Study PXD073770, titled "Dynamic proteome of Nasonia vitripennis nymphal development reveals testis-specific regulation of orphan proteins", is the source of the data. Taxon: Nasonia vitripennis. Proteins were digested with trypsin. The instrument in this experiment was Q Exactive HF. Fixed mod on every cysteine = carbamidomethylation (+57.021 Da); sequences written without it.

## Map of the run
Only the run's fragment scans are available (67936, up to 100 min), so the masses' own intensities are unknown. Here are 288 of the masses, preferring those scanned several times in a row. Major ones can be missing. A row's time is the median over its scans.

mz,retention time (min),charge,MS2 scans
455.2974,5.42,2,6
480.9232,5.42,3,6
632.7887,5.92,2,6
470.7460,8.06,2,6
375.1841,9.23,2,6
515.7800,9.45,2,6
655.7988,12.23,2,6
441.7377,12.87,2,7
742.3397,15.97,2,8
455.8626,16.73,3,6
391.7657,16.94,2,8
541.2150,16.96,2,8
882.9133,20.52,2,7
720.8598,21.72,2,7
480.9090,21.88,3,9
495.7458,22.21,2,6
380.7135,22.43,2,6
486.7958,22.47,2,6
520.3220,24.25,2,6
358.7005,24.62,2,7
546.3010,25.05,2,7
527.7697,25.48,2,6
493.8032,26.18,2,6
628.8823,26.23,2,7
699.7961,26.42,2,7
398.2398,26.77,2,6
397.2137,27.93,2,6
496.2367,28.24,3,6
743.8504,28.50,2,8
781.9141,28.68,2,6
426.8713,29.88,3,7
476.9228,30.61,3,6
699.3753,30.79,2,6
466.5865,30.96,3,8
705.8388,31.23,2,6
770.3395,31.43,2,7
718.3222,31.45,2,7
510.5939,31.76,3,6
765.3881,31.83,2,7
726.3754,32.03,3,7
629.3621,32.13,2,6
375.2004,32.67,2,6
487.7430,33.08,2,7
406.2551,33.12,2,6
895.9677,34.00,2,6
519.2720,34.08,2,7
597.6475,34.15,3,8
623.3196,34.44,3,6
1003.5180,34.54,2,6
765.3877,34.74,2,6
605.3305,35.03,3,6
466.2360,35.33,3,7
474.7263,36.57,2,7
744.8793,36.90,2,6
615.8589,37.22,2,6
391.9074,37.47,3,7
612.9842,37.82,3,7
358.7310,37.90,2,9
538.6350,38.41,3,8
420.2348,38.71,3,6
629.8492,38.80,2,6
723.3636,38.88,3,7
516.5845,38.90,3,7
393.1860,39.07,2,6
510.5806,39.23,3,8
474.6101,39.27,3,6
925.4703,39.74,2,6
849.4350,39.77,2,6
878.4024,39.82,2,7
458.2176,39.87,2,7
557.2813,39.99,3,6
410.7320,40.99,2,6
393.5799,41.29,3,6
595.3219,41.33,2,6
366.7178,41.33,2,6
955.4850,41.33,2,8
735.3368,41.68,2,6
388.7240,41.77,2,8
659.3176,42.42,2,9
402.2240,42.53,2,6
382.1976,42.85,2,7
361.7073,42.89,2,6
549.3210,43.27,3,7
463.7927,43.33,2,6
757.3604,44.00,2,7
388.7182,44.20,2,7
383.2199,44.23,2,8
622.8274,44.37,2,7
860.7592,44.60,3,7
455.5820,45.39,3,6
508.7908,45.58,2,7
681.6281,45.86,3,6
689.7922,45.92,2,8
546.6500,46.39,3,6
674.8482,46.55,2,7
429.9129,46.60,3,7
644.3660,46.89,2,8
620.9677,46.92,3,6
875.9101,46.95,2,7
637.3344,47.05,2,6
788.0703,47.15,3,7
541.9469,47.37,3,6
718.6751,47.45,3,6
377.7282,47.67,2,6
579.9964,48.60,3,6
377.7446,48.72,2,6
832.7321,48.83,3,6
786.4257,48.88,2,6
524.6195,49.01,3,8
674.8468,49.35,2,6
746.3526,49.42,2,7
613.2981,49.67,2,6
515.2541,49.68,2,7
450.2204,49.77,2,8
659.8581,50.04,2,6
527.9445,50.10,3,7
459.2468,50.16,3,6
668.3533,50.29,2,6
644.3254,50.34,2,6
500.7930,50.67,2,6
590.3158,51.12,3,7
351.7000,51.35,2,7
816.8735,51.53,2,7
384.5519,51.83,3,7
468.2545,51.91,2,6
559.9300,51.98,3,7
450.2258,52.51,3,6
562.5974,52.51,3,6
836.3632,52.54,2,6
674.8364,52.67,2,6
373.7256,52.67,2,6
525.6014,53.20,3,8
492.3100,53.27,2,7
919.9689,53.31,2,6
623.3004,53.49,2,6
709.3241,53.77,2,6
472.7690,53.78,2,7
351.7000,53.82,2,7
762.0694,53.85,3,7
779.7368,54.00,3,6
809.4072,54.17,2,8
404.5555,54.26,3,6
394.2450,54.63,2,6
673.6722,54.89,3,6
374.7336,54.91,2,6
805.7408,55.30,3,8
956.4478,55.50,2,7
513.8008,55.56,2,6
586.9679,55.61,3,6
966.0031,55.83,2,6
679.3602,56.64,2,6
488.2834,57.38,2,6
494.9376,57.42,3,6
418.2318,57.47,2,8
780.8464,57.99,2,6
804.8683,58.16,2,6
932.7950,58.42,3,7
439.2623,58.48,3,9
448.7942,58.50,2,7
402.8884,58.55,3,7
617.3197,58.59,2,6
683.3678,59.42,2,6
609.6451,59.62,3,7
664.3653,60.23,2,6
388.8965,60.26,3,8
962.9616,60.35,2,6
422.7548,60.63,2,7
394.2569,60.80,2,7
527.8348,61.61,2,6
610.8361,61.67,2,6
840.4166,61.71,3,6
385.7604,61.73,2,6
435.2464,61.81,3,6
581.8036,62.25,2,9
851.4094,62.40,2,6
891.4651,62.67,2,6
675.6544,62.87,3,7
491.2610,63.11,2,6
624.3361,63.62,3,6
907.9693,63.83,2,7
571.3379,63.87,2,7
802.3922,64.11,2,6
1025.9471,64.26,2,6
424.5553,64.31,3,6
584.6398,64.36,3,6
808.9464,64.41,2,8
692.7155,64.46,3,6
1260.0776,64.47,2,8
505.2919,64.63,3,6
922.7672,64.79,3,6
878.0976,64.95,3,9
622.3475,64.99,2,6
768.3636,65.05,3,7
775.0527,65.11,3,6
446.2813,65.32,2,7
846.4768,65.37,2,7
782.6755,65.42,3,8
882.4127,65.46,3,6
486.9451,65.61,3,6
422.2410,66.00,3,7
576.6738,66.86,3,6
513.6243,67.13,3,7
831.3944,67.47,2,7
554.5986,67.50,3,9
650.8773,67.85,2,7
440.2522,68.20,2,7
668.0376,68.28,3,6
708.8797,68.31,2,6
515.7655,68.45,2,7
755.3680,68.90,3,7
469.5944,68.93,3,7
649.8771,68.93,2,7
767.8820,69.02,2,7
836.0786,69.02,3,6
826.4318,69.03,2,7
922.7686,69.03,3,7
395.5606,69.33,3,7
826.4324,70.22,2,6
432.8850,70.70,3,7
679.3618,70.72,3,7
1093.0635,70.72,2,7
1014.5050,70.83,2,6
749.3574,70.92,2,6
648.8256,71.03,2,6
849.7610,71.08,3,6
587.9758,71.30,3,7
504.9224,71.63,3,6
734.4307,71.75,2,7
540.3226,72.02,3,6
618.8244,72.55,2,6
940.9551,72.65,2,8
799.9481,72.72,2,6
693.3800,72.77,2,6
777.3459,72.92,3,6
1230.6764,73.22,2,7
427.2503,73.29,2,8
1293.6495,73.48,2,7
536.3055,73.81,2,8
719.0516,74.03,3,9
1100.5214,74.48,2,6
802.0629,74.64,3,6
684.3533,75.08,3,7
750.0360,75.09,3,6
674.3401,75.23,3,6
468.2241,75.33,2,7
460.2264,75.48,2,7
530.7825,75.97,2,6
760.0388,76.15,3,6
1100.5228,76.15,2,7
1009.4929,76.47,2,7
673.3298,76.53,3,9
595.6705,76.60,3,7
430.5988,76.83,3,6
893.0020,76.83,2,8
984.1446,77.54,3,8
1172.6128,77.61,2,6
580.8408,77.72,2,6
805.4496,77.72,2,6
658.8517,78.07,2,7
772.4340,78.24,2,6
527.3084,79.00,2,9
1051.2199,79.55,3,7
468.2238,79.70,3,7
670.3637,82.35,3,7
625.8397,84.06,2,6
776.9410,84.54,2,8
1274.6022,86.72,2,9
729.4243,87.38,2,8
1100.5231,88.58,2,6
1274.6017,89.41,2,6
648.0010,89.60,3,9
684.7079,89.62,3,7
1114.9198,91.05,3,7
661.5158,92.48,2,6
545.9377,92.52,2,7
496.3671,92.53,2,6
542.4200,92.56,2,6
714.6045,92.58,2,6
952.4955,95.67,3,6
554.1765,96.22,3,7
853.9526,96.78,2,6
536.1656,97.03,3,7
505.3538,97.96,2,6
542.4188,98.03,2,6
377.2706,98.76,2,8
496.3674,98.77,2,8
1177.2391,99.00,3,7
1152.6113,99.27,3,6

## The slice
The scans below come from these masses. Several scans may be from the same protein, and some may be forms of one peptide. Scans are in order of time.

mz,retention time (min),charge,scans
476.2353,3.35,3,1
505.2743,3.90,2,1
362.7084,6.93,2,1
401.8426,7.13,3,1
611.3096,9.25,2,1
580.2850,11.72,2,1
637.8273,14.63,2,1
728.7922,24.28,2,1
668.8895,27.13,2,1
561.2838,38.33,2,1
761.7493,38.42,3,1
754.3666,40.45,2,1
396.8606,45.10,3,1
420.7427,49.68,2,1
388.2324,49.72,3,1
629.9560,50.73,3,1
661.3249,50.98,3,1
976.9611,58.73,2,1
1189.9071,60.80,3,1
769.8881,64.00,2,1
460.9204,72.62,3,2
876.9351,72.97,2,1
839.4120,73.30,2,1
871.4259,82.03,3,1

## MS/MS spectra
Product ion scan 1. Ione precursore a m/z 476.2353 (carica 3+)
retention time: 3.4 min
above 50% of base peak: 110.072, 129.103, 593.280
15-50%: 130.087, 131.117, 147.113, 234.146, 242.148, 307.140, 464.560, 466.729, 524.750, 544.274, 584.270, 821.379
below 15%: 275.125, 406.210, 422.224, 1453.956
Peak annotations:
ion	m/z
y1	147.11
y2	234.15
y4	422.22
y9^2	524.75
y10^2	593.28
b2	242.15
y1-18	129.10
y1-17	130.09
y10-18^2	584.27
HH internal	275.13
immonium H	110.07
Likeliest peptide: LQHHQHSHSTSK
Confidence: high, 90%
Next best: none

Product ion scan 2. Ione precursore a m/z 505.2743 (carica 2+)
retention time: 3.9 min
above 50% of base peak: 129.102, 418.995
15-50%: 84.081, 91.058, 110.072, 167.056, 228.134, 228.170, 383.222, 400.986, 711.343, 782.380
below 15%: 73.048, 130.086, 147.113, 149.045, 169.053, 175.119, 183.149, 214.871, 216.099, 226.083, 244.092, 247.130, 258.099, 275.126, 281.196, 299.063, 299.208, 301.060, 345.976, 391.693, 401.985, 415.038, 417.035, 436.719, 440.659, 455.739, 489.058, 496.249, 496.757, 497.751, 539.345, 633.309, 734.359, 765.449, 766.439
Peak annotations:
ion	m/z
y1	147.11
y6	711.34
y7	782.38
y7^2	391.69
y8^2	455.74
b2	228.17
b3	299.21
y1-18	129.10
y1-17	130.09
b3-18	281.20
parent-17^2	496.76
immonium K-17	84.08
immonium H	110.07
Likeliest peptide: VKAPESNHK
Confidence: very high, 98%
Next best: none

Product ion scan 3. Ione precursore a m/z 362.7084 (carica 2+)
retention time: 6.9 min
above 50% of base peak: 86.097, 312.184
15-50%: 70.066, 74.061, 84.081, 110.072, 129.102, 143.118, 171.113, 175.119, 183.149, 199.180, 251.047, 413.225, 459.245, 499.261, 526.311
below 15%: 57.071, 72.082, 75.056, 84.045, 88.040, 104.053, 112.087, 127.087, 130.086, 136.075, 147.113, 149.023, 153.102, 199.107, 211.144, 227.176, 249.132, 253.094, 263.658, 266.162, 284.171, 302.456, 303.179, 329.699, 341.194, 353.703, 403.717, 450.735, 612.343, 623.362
Peak annotations: none made
Likeliest peptide: unidentified

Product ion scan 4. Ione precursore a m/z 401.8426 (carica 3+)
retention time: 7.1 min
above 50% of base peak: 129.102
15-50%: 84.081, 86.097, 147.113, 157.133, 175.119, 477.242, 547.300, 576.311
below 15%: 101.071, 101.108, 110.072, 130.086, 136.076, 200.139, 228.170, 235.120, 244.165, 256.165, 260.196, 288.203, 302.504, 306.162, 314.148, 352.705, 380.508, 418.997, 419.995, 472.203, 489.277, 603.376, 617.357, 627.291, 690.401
Peak annotations: none made
Likeliest peptide: no peptide assigned

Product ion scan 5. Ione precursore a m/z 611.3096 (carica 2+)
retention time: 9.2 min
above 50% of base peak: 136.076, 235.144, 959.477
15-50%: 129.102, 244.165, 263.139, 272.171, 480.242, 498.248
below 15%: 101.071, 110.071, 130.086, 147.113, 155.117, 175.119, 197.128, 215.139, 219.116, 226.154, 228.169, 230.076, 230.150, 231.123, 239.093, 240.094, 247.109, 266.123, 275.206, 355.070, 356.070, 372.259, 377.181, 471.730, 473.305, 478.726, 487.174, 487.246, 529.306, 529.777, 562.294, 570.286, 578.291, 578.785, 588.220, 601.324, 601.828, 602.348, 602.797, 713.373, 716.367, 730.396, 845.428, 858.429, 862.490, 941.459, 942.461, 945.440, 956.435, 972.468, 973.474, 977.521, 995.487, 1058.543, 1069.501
Peak annotations:
ion	m/z
y1	147.11
y2	244.17
y3	372.26
y4	473.31
y5	602.35
y7	845.43
y8	959.48
y8^2	480.24
y9	1058.54
y9^2	529.78
b2	263.14
b3	377.18
y1-18	129.10
y1-17	130.09
y2-18	226.15
y6-17	713.37
y8-18	941.46
y8-17^2	471.73
a2	235.14
parent-17^2	602.80
ND internal	230.08
TK internal	230.15
NDQE internal	487.17
QETK internal	487.25
immonium Q	101.07
immonium Y	136.08
Likeliest peptide: YVNDQETKPK
Confidence: very high, 99%
Next best: none

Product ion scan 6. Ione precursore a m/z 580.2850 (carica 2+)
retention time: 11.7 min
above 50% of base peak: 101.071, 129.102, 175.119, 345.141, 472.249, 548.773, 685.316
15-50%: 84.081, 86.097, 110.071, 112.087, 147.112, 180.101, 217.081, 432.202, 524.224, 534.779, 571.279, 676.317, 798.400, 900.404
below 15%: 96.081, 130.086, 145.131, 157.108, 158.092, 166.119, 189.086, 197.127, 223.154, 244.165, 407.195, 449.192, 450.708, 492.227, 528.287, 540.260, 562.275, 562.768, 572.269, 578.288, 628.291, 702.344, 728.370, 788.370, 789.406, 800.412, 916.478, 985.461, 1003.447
Peak annotations:
ion	m/z
y1	175.12
y3	432.20
y6	702.34
y8^2	472.25
b2	217.08
b3	345.14
b6	572.27
b7	728.37
b9	985.46
y1-18	157.11
y1-17	158.09
y5-17	628.29
y6-17	685.32
y7-17	798.40
a2	189.09
parent-18^2	571.28
immonium L/I	86.10
immonium Q	101.07
immonium R-17	112.09
Likeliest peptide: SEQIGGRPCR
Confidence: very high, 99%
Next best: none

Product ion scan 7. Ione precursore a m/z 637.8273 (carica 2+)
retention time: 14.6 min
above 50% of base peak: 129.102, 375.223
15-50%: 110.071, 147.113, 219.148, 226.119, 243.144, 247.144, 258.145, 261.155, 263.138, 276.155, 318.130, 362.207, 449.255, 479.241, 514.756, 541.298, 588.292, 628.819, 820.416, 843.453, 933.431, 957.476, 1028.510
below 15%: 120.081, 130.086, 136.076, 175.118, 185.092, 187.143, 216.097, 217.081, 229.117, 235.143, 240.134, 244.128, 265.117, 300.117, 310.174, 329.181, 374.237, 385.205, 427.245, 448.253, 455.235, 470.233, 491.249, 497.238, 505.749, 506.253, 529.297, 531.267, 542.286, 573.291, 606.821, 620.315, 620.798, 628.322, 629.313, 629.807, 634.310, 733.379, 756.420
Peak annotations:
ion	m/z
y1	147.11
y2	261.16
y3	362.21
y5	506.25
y6	634.31
y7	733.38
y8	820.42
y9	957.48
y9^2	479.24
y10	1028.51
y10^2	514.76
y11^2	588.29
b2	247.14
b4	455.24
b7^2	385.21
y1-18	129.10
y1-17	130.09
y2-18	243.14
y2-17	244.13
y9-18^2	470.23
y10-18^2	505.75
a2	219.15
a4	427.25
parent-18^2	628.82
parent-17^2	629.31
immonium H	110.07
immonium F	120.08
Likeliest peptide: VFAHSVQSGTNK
Confidence: very high, 99%
Next best: none

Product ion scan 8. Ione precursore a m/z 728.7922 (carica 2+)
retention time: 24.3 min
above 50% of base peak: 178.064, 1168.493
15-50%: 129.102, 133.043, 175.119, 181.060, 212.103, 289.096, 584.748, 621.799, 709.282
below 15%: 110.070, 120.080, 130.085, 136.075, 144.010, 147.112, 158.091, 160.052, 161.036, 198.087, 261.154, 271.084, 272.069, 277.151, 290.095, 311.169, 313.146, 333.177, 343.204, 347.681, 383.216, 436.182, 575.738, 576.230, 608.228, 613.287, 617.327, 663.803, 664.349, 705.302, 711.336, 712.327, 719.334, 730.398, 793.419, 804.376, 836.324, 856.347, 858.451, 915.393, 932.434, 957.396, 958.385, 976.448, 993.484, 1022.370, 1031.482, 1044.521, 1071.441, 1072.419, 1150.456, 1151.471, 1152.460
Peak annotations:
ion	m/z
y1	147.11
y3	333.18
y5	608.23
y6	709.28
y7	856.35
y8	957.40
y9	1071.44
y10	1168.49
y10^2	584.75
b2	289.10
y1-18	129.10
y1-17	130.09
y10-17	1151.47
y10-18^2	575.74
y10-17^2	576.23
b2-18	271.08
b2-17	272.07
a1	133.04
PN internal	212.10
immonium F	120.08
Likeliest peptide: CQPNTFTCDGEK
Confidence: very high, 99%
Next best: none

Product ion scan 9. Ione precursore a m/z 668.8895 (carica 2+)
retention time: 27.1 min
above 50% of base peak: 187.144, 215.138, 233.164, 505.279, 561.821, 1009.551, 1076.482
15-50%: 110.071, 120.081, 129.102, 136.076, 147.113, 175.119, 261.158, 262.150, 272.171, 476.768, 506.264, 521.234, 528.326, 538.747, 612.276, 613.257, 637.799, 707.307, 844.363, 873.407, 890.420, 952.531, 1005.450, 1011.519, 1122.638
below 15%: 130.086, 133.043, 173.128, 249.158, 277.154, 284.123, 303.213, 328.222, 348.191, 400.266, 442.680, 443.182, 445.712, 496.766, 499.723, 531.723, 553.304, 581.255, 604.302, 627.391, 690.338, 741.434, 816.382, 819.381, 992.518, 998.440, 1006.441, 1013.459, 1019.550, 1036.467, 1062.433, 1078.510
Peak annotations:
ion	m/z
y1	175.12
y2	272.17
y3	400.27
y4	528.33
y5	627.39
y6	741.43
y8	952.53
y8^2	476.77
y9	1009.55
y9^2	505.28
y10	1122.64
y10^2	561.82
b2	215.14
b3	328.22
y9-17	992.52
y9-17^2	496.77
y10-17^2	553.30
a2	187.14
Likeliest peptide: TILGPNNVQKPR
Confidence: very high, 99%
Next best: none
Likely interfering peptide: LFADAEEEEKR (2+), giving b2 261.16, y2 303.21, y5 690.34, y6 819.38, y7 890.42, y8 1005.45, y9 1076.48

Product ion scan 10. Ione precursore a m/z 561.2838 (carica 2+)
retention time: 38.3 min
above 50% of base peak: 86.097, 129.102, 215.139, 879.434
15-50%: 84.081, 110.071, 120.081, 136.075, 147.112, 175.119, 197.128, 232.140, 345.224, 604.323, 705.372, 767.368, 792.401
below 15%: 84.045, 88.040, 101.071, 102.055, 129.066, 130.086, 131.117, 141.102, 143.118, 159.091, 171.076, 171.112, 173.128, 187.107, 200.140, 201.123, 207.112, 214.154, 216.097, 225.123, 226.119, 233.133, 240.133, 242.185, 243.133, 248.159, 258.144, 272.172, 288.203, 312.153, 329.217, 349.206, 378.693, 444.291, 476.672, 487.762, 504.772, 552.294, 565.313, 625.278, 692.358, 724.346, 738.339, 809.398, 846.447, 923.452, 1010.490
Peak annotations:
ion	m/z
y1	175.12
y2	232.14
y3	345.22
y4	444.29
y5	604.32
y6	705.37
y7	792.40
y8	879.43
b2	243.13
y9-18^2	487.76
b2-18	225.12
b3-18	312.15
a1	102.06
a2	215.14
LG-28 internal	143.12
LG internal	171.11
IS-28 internal	173.13
IS internal	201.12
immonium E-18	84.05
immonium L/I	86.10
Likeliest peptide: EISSTCVLGR
Confidence: very high, 99%
Next best: none

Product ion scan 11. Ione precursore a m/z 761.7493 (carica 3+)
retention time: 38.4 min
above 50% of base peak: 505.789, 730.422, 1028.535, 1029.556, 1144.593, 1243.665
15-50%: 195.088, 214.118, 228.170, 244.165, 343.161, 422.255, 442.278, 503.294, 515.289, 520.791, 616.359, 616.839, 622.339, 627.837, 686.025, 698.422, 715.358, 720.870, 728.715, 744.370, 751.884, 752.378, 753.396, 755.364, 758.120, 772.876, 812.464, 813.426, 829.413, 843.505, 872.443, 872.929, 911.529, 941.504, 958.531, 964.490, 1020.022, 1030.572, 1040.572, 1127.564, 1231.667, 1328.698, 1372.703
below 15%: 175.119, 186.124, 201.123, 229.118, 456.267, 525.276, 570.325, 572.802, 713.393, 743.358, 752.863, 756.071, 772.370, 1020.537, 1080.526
Peak annotations: none made
Likeliest peptide: unassigned

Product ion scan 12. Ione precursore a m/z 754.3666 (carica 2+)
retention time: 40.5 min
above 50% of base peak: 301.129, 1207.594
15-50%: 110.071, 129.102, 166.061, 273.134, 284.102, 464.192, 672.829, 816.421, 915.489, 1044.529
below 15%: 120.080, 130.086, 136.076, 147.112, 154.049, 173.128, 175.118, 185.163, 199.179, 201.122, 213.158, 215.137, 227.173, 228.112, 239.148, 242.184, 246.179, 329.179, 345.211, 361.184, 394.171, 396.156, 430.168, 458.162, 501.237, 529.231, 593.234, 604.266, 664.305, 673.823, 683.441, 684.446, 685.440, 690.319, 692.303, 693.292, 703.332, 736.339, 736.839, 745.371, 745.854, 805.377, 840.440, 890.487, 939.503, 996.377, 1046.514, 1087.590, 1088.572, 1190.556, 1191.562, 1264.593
Peak annotations:
ion	m/z
y1	175.12
y3	361.18
y5	604.27
y6	703.33
y7	816.42
y8	915.49
y9	1044.53
y10	1207.59
y11^2	672.83
b2	301.13
b3	464.19
b4	593.23
b5	692.30
y10-17	1190.56
b8-17^2	501.24
a2	273.13
a5	664.31
parent-17^2	745.85
VL-28 internal	185.16
VL internal	213.16
HYE internal	430.17
immonium H	110.07
immonium Y	136.08
Likeliest peptide: YHYEVLVNEGER
Confidence: high, 90%
Next best: none

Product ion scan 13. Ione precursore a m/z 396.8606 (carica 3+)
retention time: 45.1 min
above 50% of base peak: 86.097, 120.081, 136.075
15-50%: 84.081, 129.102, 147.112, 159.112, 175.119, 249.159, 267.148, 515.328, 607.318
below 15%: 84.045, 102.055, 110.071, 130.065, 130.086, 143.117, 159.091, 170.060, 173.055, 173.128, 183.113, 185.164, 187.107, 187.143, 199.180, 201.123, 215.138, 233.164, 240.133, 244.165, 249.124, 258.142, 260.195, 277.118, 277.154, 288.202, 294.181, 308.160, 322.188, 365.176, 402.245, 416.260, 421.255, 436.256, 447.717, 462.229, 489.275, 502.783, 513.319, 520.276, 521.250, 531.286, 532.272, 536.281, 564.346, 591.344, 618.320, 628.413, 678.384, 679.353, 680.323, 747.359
Peak annotations:
ion	m/z
y1	175.12
y4	489.28
y5	618.32
y6	747.36
y7^2	447.72
y8^2	521.25
y6-18^2	365.18
a2	267.15
immonium E-18	84.05
immonium K-17	84.08
immonium E	102.06
immonium F	120.08
Likeliest peptide: FFFEEAKDR
Confidence: very high, 99%
Next best: none
Likely interfering peptide: SVADVFR (2+), giving b2 187.11, b3 258.14, y2 322.19, y3 421.26, y4 536.28, y5 607.32

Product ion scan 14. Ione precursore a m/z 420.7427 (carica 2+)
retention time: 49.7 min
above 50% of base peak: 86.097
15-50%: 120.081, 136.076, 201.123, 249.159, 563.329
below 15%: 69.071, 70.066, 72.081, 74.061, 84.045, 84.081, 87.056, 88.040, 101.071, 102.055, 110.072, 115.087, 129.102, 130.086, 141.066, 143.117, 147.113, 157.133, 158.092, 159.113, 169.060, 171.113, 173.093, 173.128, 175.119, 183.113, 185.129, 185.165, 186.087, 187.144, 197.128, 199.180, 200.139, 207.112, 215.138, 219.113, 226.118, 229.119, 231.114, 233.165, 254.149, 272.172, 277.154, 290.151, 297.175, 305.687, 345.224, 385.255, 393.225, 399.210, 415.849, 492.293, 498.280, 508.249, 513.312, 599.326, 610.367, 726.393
Peak annotations:
ion	m/z
y1	175.12
y3	345.22
y4	492.29
y5	563.33
y6	726.39
b2	277.15
y1-17	158.09
a2	249.16
AV-28 internal	143.12
AV internal	171.11
AF internal	219.11
AFA internal	290.15
immonium V	72.08
immonium L/I	86.10
immonium F	120.08
immonium Y	136.08
Likeliest peptide: IYAFAVR as its M+1 isotope
Confidence: moderate, 80%
Next best: something else, very low, 20%

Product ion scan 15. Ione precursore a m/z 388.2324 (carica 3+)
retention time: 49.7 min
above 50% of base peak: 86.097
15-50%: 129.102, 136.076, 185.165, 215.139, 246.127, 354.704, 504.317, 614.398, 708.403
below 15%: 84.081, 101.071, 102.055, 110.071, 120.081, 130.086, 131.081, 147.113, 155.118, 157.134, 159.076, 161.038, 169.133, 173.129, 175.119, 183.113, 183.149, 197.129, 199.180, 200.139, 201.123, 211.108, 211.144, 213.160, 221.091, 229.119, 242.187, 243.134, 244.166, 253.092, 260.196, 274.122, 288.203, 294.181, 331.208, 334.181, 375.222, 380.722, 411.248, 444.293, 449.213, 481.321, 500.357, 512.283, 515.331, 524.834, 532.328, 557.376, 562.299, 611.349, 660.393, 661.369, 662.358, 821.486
Peak annotations:
ion	m/z
y1	147.11
y2	260.20
y3	375.22
y4	512.28
y5	611.35
y6	708.40
y6^2	354.70
y7	821.49
y7^2	411.25
b2	243.13
y1-18	129.10
y1-17	130.09
y2-18	242.19
a2	215.14
PV-28 internal	169.13
LP-28 internal	183.15
VL-28 internal	185.17
PV internal	197.13
EV-28 internal	201.12
EV-18 internal	211.11
LP internal	211.14
VL internal	213.16
EV internal	229.12
HD internal	253.09
PVHD internal	449.21
PVHDL internal	562.30
immonium K-17	84.08
immonium L/I	86.10
immonium E	102.06
immonium H	110.07
Likeliest peptide: LEVLPVHDLK
Confidence: very high, 99%
Next best: none

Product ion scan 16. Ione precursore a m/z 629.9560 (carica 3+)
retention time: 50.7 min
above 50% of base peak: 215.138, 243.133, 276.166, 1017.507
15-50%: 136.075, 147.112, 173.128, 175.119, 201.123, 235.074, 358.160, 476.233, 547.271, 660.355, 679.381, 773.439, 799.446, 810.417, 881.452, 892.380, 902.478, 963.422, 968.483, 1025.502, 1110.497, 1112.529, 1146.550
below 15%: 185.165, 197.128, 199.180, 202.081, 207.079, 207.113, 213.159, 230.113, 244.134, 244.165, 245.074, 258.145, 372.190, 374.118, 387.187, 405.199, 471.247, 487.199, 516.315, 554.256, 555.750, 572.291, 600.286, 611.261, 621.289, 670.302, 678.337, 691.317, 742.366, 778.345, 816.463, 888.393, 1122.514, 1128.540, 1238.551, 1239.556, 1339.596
Peak annotations:
ion	m/z
y1	175.12
y2	276.17
y4	554.26
y5	691.32
y6	778.35
y8	963.42
y9	1110.50
y9^2	555.75
y10	1238.55
y11	1339.60
y11^2	670.30
b2	201.12
y10-17^2	611.26
a2	173.13
immonium Y	136.08
y10 13C	1239.56
Likeliest peptide: LSNSFTQFANSHYDTR
Confidence: very high, 99%
Next best: none
Likely interfering peptide: IEDELIAAEEK (2+), giving y1 147.11, b2 243.13, b3 358.16, y3 405.20, y4 476.23, b4 487.20, y5 547.27, b5 600.29, y6 660.36, y7 773.44, y8 902.48, y9 1017.51, y10 1146.55

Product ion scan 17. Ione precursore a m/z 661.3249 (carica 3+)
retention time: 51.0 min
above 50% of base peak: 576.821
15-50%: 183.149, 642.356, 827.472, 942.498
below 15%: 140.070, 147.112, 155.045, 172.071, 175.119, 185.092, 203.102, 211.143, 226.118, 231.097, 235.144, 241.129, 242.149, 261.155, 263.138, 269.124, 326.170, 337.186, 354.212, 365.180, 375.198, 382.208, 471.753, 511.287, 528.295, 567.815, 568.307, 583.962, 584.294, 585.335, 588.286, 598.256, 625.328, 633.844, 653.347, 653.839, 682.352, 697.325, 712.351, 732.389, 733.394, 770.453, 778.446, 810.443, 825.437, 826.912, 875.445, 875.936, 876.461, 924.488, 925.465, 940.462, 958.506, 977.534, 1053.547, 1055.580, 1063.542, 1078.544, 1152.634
Peak annotations:
ion	m/z
y1	147.11
y6	712.35
y7	825.44
y8	940.46
y9	1053.55
y10	1152.63
y10^2	576.82
y11^2	633.84
y15^2	826.91
y16^2	875.45
y16^3	583.96
b2	231.10
y10-18^2	567.82
y10-17^2	568.31
y11-17^2	625.33
y12-17^2	682.35
a2	203.10
PS internal	185.09
PSGQNN internal	598.26
y16^3 13C	584.29
Likeliest peptide: TEPSGQNNVIDLGHNAWK as its M+2 isotope
Confidence: very high, 98%
Next best: none

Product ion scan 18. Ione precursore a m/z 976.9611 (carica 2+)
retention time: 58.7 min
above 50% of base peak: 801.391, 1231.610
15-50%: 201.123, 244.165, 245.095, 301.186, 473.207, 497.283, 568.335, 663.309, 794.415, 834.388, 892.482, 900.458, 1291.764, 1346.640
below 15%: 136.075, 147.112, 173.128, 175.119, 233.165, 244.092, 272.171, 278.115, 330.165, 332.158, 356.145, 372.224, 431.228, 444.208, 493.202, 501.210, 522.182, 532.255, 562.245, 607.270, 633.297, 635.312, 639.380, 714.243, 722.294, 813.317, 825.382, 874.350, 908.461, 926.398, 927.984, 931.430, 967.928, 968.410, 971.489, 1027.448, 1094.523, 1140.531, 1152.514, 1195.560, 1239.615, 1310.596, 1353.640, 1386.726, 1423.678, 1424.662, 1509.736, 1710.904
Peak annotations:
ion	m/z
y1	147.11
y3	301.19
y4	372.22
y5	532.26
y6	633.30
y8	801.39
y9	900.46
y10	971.49
y12	1231.61
y13	1346.64
b2	201.12
b3	330.17
b4	444.21
b5	607.27
b6	722.29
b10	1152.51
a2	173.13
PYA internal	332.16
PYAV internal	431.23
PATCA internal	501.21
ENYD internal	522.18
immonium Y	136.08
Likeliest peptide: SLENYDPYAVPATCAPGK
Confidence: very high, 98%
Next best: none
Likely interfering peptide: VAPEEHPVLLTEAPLNPK (2+), giving y2 244.17, y6 639.38, b6 663.31, y12 1291.76, b13 1386.73, b16 1710.90

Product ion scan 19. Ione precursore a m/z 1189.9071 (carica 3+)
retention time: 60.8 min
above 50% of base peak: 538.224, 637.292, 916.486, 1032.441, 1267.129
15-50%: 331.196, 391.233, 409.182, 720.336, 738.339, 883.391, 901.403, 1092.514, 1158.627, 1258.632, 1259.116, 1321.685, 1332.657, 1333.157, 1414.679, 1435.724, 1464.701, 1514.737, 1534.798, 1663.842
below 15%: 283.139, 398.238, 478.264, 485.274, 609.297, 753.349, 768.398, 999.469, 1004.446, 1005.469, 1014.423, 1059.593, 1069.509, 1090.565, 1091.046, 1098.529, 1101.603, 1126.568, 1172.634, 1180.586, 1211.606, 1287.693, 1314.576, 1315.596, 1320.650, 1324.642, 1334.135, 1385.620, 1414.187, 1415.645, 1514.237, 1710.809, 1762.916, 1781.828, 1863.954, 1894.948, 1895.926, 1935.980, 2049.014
Peak annotations: none made
Likeliest peptide: no reliable match

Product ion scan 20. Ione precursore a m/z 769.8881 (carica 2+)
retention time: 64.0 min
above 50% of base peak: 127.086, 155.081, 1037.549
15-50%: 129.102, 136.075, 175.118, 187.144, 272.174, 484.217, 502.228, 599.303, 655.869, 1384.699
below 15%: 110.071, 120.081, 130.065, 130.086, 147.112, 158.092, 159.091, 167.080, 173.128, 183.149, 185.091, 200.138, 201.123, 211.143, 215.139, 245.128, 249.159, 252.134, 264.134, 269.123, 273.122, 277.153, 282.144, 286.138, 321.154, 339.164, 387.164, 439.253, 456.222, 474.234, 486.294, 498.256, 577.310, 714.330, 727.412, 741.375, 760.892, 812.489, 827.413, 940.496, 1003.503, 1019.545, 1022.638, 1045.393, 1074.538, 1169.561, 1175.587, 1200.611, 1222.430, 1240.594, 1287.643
Peak annotations:
ion	m/z
y1	147.11
y4	498.26
y5	599.30
y6	714.33
y7	827.41
y9	1037.55
y10	1200.61
y11	1287.64
y12	1384.70
y13^2	741.38
b2	155.08
b3	252.13
b4	339.16
b5	502.23
y1-18	129.10
y1-17	130.09
y9-18	1019.55
b4-18	321.15
b5-18	484.22
a2	127.09
a5	474.23
PS-18 internal	167.08
PL-28 internal	183.15
PS internal	185.09
PL internal	211.14
PPS-18 internal	264.13
PPS internal	282.14
PLLD internal	439.25
immonium Y	136.08
Likeliest peptide: GPPSYPLLDTYSTK
Confidence: very high, 99%
Next best: none
Likely interfering peptide: KIIAESGLPILTANDLDEAAKK (3+), giving b8 812.49, y9 1003.50, y10 1074.54, y11 1175.59

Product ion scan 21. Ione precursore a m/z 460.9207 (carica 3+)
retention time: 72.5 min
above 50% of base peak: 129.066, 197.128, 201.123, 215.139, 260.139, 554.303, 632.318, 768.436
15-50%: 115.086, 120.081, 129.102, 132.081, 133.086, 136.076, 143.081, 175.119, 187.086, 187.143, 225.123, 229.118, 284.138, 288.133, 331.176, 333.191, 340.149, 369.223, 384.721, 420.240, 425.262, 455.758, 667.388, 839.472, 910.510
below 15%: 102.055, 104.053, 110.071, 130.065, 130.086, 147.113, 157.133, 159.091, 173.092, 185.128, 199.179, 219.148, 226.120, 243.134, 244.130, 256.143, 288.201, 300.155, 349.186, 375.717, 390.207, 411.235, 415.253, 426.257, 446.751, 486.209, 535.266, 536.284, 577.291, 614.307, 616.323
Peak annotations:
ion	m/z
y1	175.12
y2	288.20
y3	425.26
y4	554.30
y5	667.39
y6	768.44
y6^2	384.72
y7	839.47
y7^2	420.24
y8	910.51
y8^2	455.76
b2	243.13
y6-18^2	375.72
y7-18^2	411.24
y8-18^2	446.75
b2-18	225.12
b3-18	340.15
a1	102.06
a2	215.14
AAT-18 internal	226.12
AAT internal	244.13
DIA internal	300.16
immonium H	110.07
Likeliest peptide: EIDIAATLEHIR
Confidence: very high, 99%
Next best: none

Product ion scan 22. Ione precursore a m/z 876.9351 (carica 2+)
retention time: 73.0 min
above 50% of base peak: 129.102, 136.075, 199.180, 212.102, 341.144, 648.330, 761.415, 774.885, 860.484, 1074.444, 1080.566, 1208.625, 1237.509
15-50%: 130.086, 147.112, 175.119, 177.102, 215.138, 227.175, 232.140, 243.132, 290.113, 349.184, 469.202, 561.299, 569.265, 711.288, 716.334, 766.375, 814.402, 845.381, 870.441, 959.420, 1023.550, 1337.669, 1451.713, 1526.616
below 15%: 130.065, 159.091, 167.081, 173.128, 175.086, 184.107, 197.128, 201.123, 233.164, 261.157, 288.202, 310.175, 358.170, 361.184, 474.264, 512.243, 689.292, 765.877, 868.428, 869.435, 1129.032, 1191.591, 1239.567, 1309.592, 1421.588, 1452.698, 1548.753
Peak annotations:
ion	m/z
y1	175.12
y2	232.14
y3	361.18
y4	474.26
y5	561.30
y6	648.33
y7	761.42
y8	860.48
y9	1023.55
y10	1080.57
y11	1208.63
y12	1337.67
y13	1451.71
y14	1548.75
y14^2	774.89
y11-17	1191.59
y14-18^2	765.88
y14-17^2	766.38
a2	177.10
LS-28 internal	173.13
PN-28 internal	184.11
LS internal	201.12
PN internal	212.10
IE-28 internal	215.14
IE internal	243.13
PNE internal	341.14
PNEQ internal	469.20
PNEQGY internal	689.29
immonium Y	136.08
Likeliest peptide: GFPNEQGYVLSSIEGR
Confidence: very high, 99%
Next best: none

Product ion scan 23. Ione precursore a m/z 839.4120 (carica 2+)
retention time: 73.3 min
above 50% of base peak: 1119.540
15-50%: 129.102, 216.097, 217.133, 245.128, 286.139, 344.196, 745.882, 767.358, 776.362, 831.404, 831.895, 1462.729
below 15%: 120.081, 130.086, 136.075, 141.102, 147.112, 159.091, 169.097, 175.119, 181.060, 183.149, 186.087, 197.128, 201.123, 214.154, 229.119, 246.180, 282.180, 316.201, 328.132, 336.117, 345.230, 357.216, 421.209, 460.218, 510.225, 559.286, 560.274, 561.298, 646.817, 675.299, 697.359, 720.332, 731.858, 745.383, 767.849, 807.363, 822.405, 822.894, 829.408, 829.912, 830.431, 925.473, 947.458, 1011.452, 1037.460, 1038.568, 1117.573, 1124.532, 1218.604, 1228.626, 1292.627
Peak annotations:
ion	m/z
y1	175.12
y5	561.30
y10	1119.54
y10^2	560.27
y11	1218.60
y13	1462.73
b2	216.10
b4	460.22
b5	559.29
PFV internal	344.20
immonium F	120.08
Likeliest peptide: SQPFVPAQFDTDLGR
Confidence: high, 90%
Next best: none
Likely interfering peptide: DLGVPAIGFSPM[Oxidation]NNTK (2+), giving y1 147.11, b2 229.12, b3 286.14, y6 720.33, y7 807.36, y9 1011.45, y10 1124.53, y12 1292.63

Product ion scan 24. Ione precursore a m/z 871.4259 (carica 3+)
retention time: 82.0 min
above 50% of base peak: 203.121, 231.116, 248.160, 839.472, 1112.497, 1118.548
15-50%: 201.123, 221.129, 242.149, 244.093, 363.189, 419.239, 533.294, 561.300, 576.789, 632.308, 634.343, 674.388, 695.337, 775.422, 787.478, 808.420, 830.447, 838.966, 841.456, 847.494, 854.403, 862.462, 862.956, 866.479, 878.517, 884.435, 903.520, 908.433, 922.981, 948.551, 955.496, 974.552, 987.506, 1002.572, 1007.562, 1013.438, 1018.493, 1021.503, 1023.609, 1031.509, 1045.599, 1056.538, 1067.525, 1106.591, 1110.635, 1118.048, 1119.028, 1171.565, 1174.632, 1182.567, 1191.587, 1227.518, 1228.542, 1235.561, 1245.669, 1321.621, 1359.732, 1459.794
Peak annotations:
ion	m/z
y2	248.16
y3	363.19
y5	533.29
y7	775.42
y8	903.52
y9	974.55
y10	1045.60
y11	1174.63
y12	1245.67
y14	1459.79
y16^2	830.45
y18^2	922.98
y19^2	987.51
y20^2	1067.53
y21^2	1118.05
y22^2	1191.59
b2	231.12
y22-18^2	1182.57
a2	203.12
y21^2 13C	1118.55
Likeliest peptide: VMFTCENAAETLAEAAKLEGIDTK
Confidence: very high, 99%
Next best: none

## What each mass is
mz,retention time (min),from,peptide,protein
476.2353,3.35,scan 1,LQHHQHSHSTSK,Exocyst complex component Sec3 PIP2-binding N-terminal domain-containing protein (A0A7M7QNP3)
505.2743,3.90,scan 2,VKAPESNHK,Sortilin-related receptor (A0A7M7IY94)
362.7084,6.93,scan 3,unlabelled,-
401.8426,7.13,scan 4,unlabelled,-
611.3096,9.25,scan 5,YVNDQETKPK,Mitotic checkpoint protein BUB3 (A0A7M7HHH2)
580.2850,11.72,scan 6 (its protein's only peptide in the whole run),SEQIGGRPCR,protein acetyllysine N-acetyltransferase (A0A7M7QQM5) (rests on one peptide)
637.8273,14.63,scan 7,VFAHSVQSGTNK,Sortilin-related receptor (A0A7M7IY94)
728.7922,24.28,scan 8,CQPNTFTCDGEK,Sortilin-related receptor (A0A7M7IY94)
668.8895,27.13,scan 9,TILGPNNVQKPR,Sortilin-related receptor (A0A7M7IY94)
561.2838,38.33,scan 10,EISSTCVLGR,Sortilin-related receptor (A0A7M7IY94)
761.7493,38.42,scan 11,unlabelled,-
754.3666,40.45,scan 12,YHYEVLVNEGER,Sortilin-related receptor (A0A7M7IY94)
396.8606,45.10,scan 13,FFFEEAKDR,Exocyst complex component Sec3 PIP2-binding N-terminal domain-containing protein (A0A7M7QNP3)
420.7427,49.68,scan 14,IYAFAVR as its M+1 isotope (uncertain),"Sortilin-related receptor (A0A7M7IY94), if the peptide is right"
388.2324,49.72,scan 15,LEVLPVHDLK,Sortilin-related receptor (A0A7M7IY94)
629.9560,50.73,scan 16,LSNSFTQFANSHYDTR,Sortilin-related receptor (A0A7M7IY94)
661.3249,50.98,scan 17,TEPSGQNNVIDLGHNAWK as its M+2 isotope,Sortilin-related receptor (A0A7M7IY94)
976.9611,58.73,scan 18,SLENYDPYAVPATCAPGK,Sortilin-related receptor (A0A7M7IY94)
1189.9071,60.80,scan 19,unlabelled,-
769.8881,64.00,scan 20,GPPSYPLLDTYSTK,Sortilin-related receptor (A0A7M7IY94)
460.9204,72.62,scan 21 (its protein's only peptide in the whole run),EIDIAATLEHIR,Receptor-type tyrosine-protein phosphatase N2 (A0A7M7IU38) (rests on one peptide)
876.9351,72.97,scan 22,GFPNEQGYVLSSIEGR,Mitotic checkpoint protein BUB3 (A0A7M7HHH2)
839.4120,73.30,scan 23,SQPFVPAQFDTDLGR,Sortilin-related receptor (A0A7M7IY94)
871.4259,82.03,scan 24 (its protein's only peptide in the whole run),VMFTCENAAETLAEAAKLEGIDTK,Luciferin 4-monooxygenase (A0A7M7LKS2) (rests on one peptide)

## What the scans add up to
- Scans 1 and 13: 2 peptides of Exocyst complex component Sec3 PIP2-binding N-terminal domain-containing protein (A0A7M7QNP3). These scans cover residues 443-451 and 457-468 of its 905 residues.
- Scans 2, 7, 8, 9, 10, 12, 15, 16, 17, 18, 20 and 23: 12 peptides of Sortilin-related receptor (A0A7M7IY94). These scans cover residues 278-295, 340-354, 469-477, 656-665, 724-741, 799-808, 893-904, 1039-1050, 1144-1155, 1740-1753, 2023-2034 and 2129-2144 of its 2179 residues. Scan 14 may belong here too.
- Scans 5 and 22: 2 peptides of Mitotic checkpoint protein BUB3 (100123393, A0A7M7HHH2). These scans cover residues 187-202 and 317-326 of its 326 residues.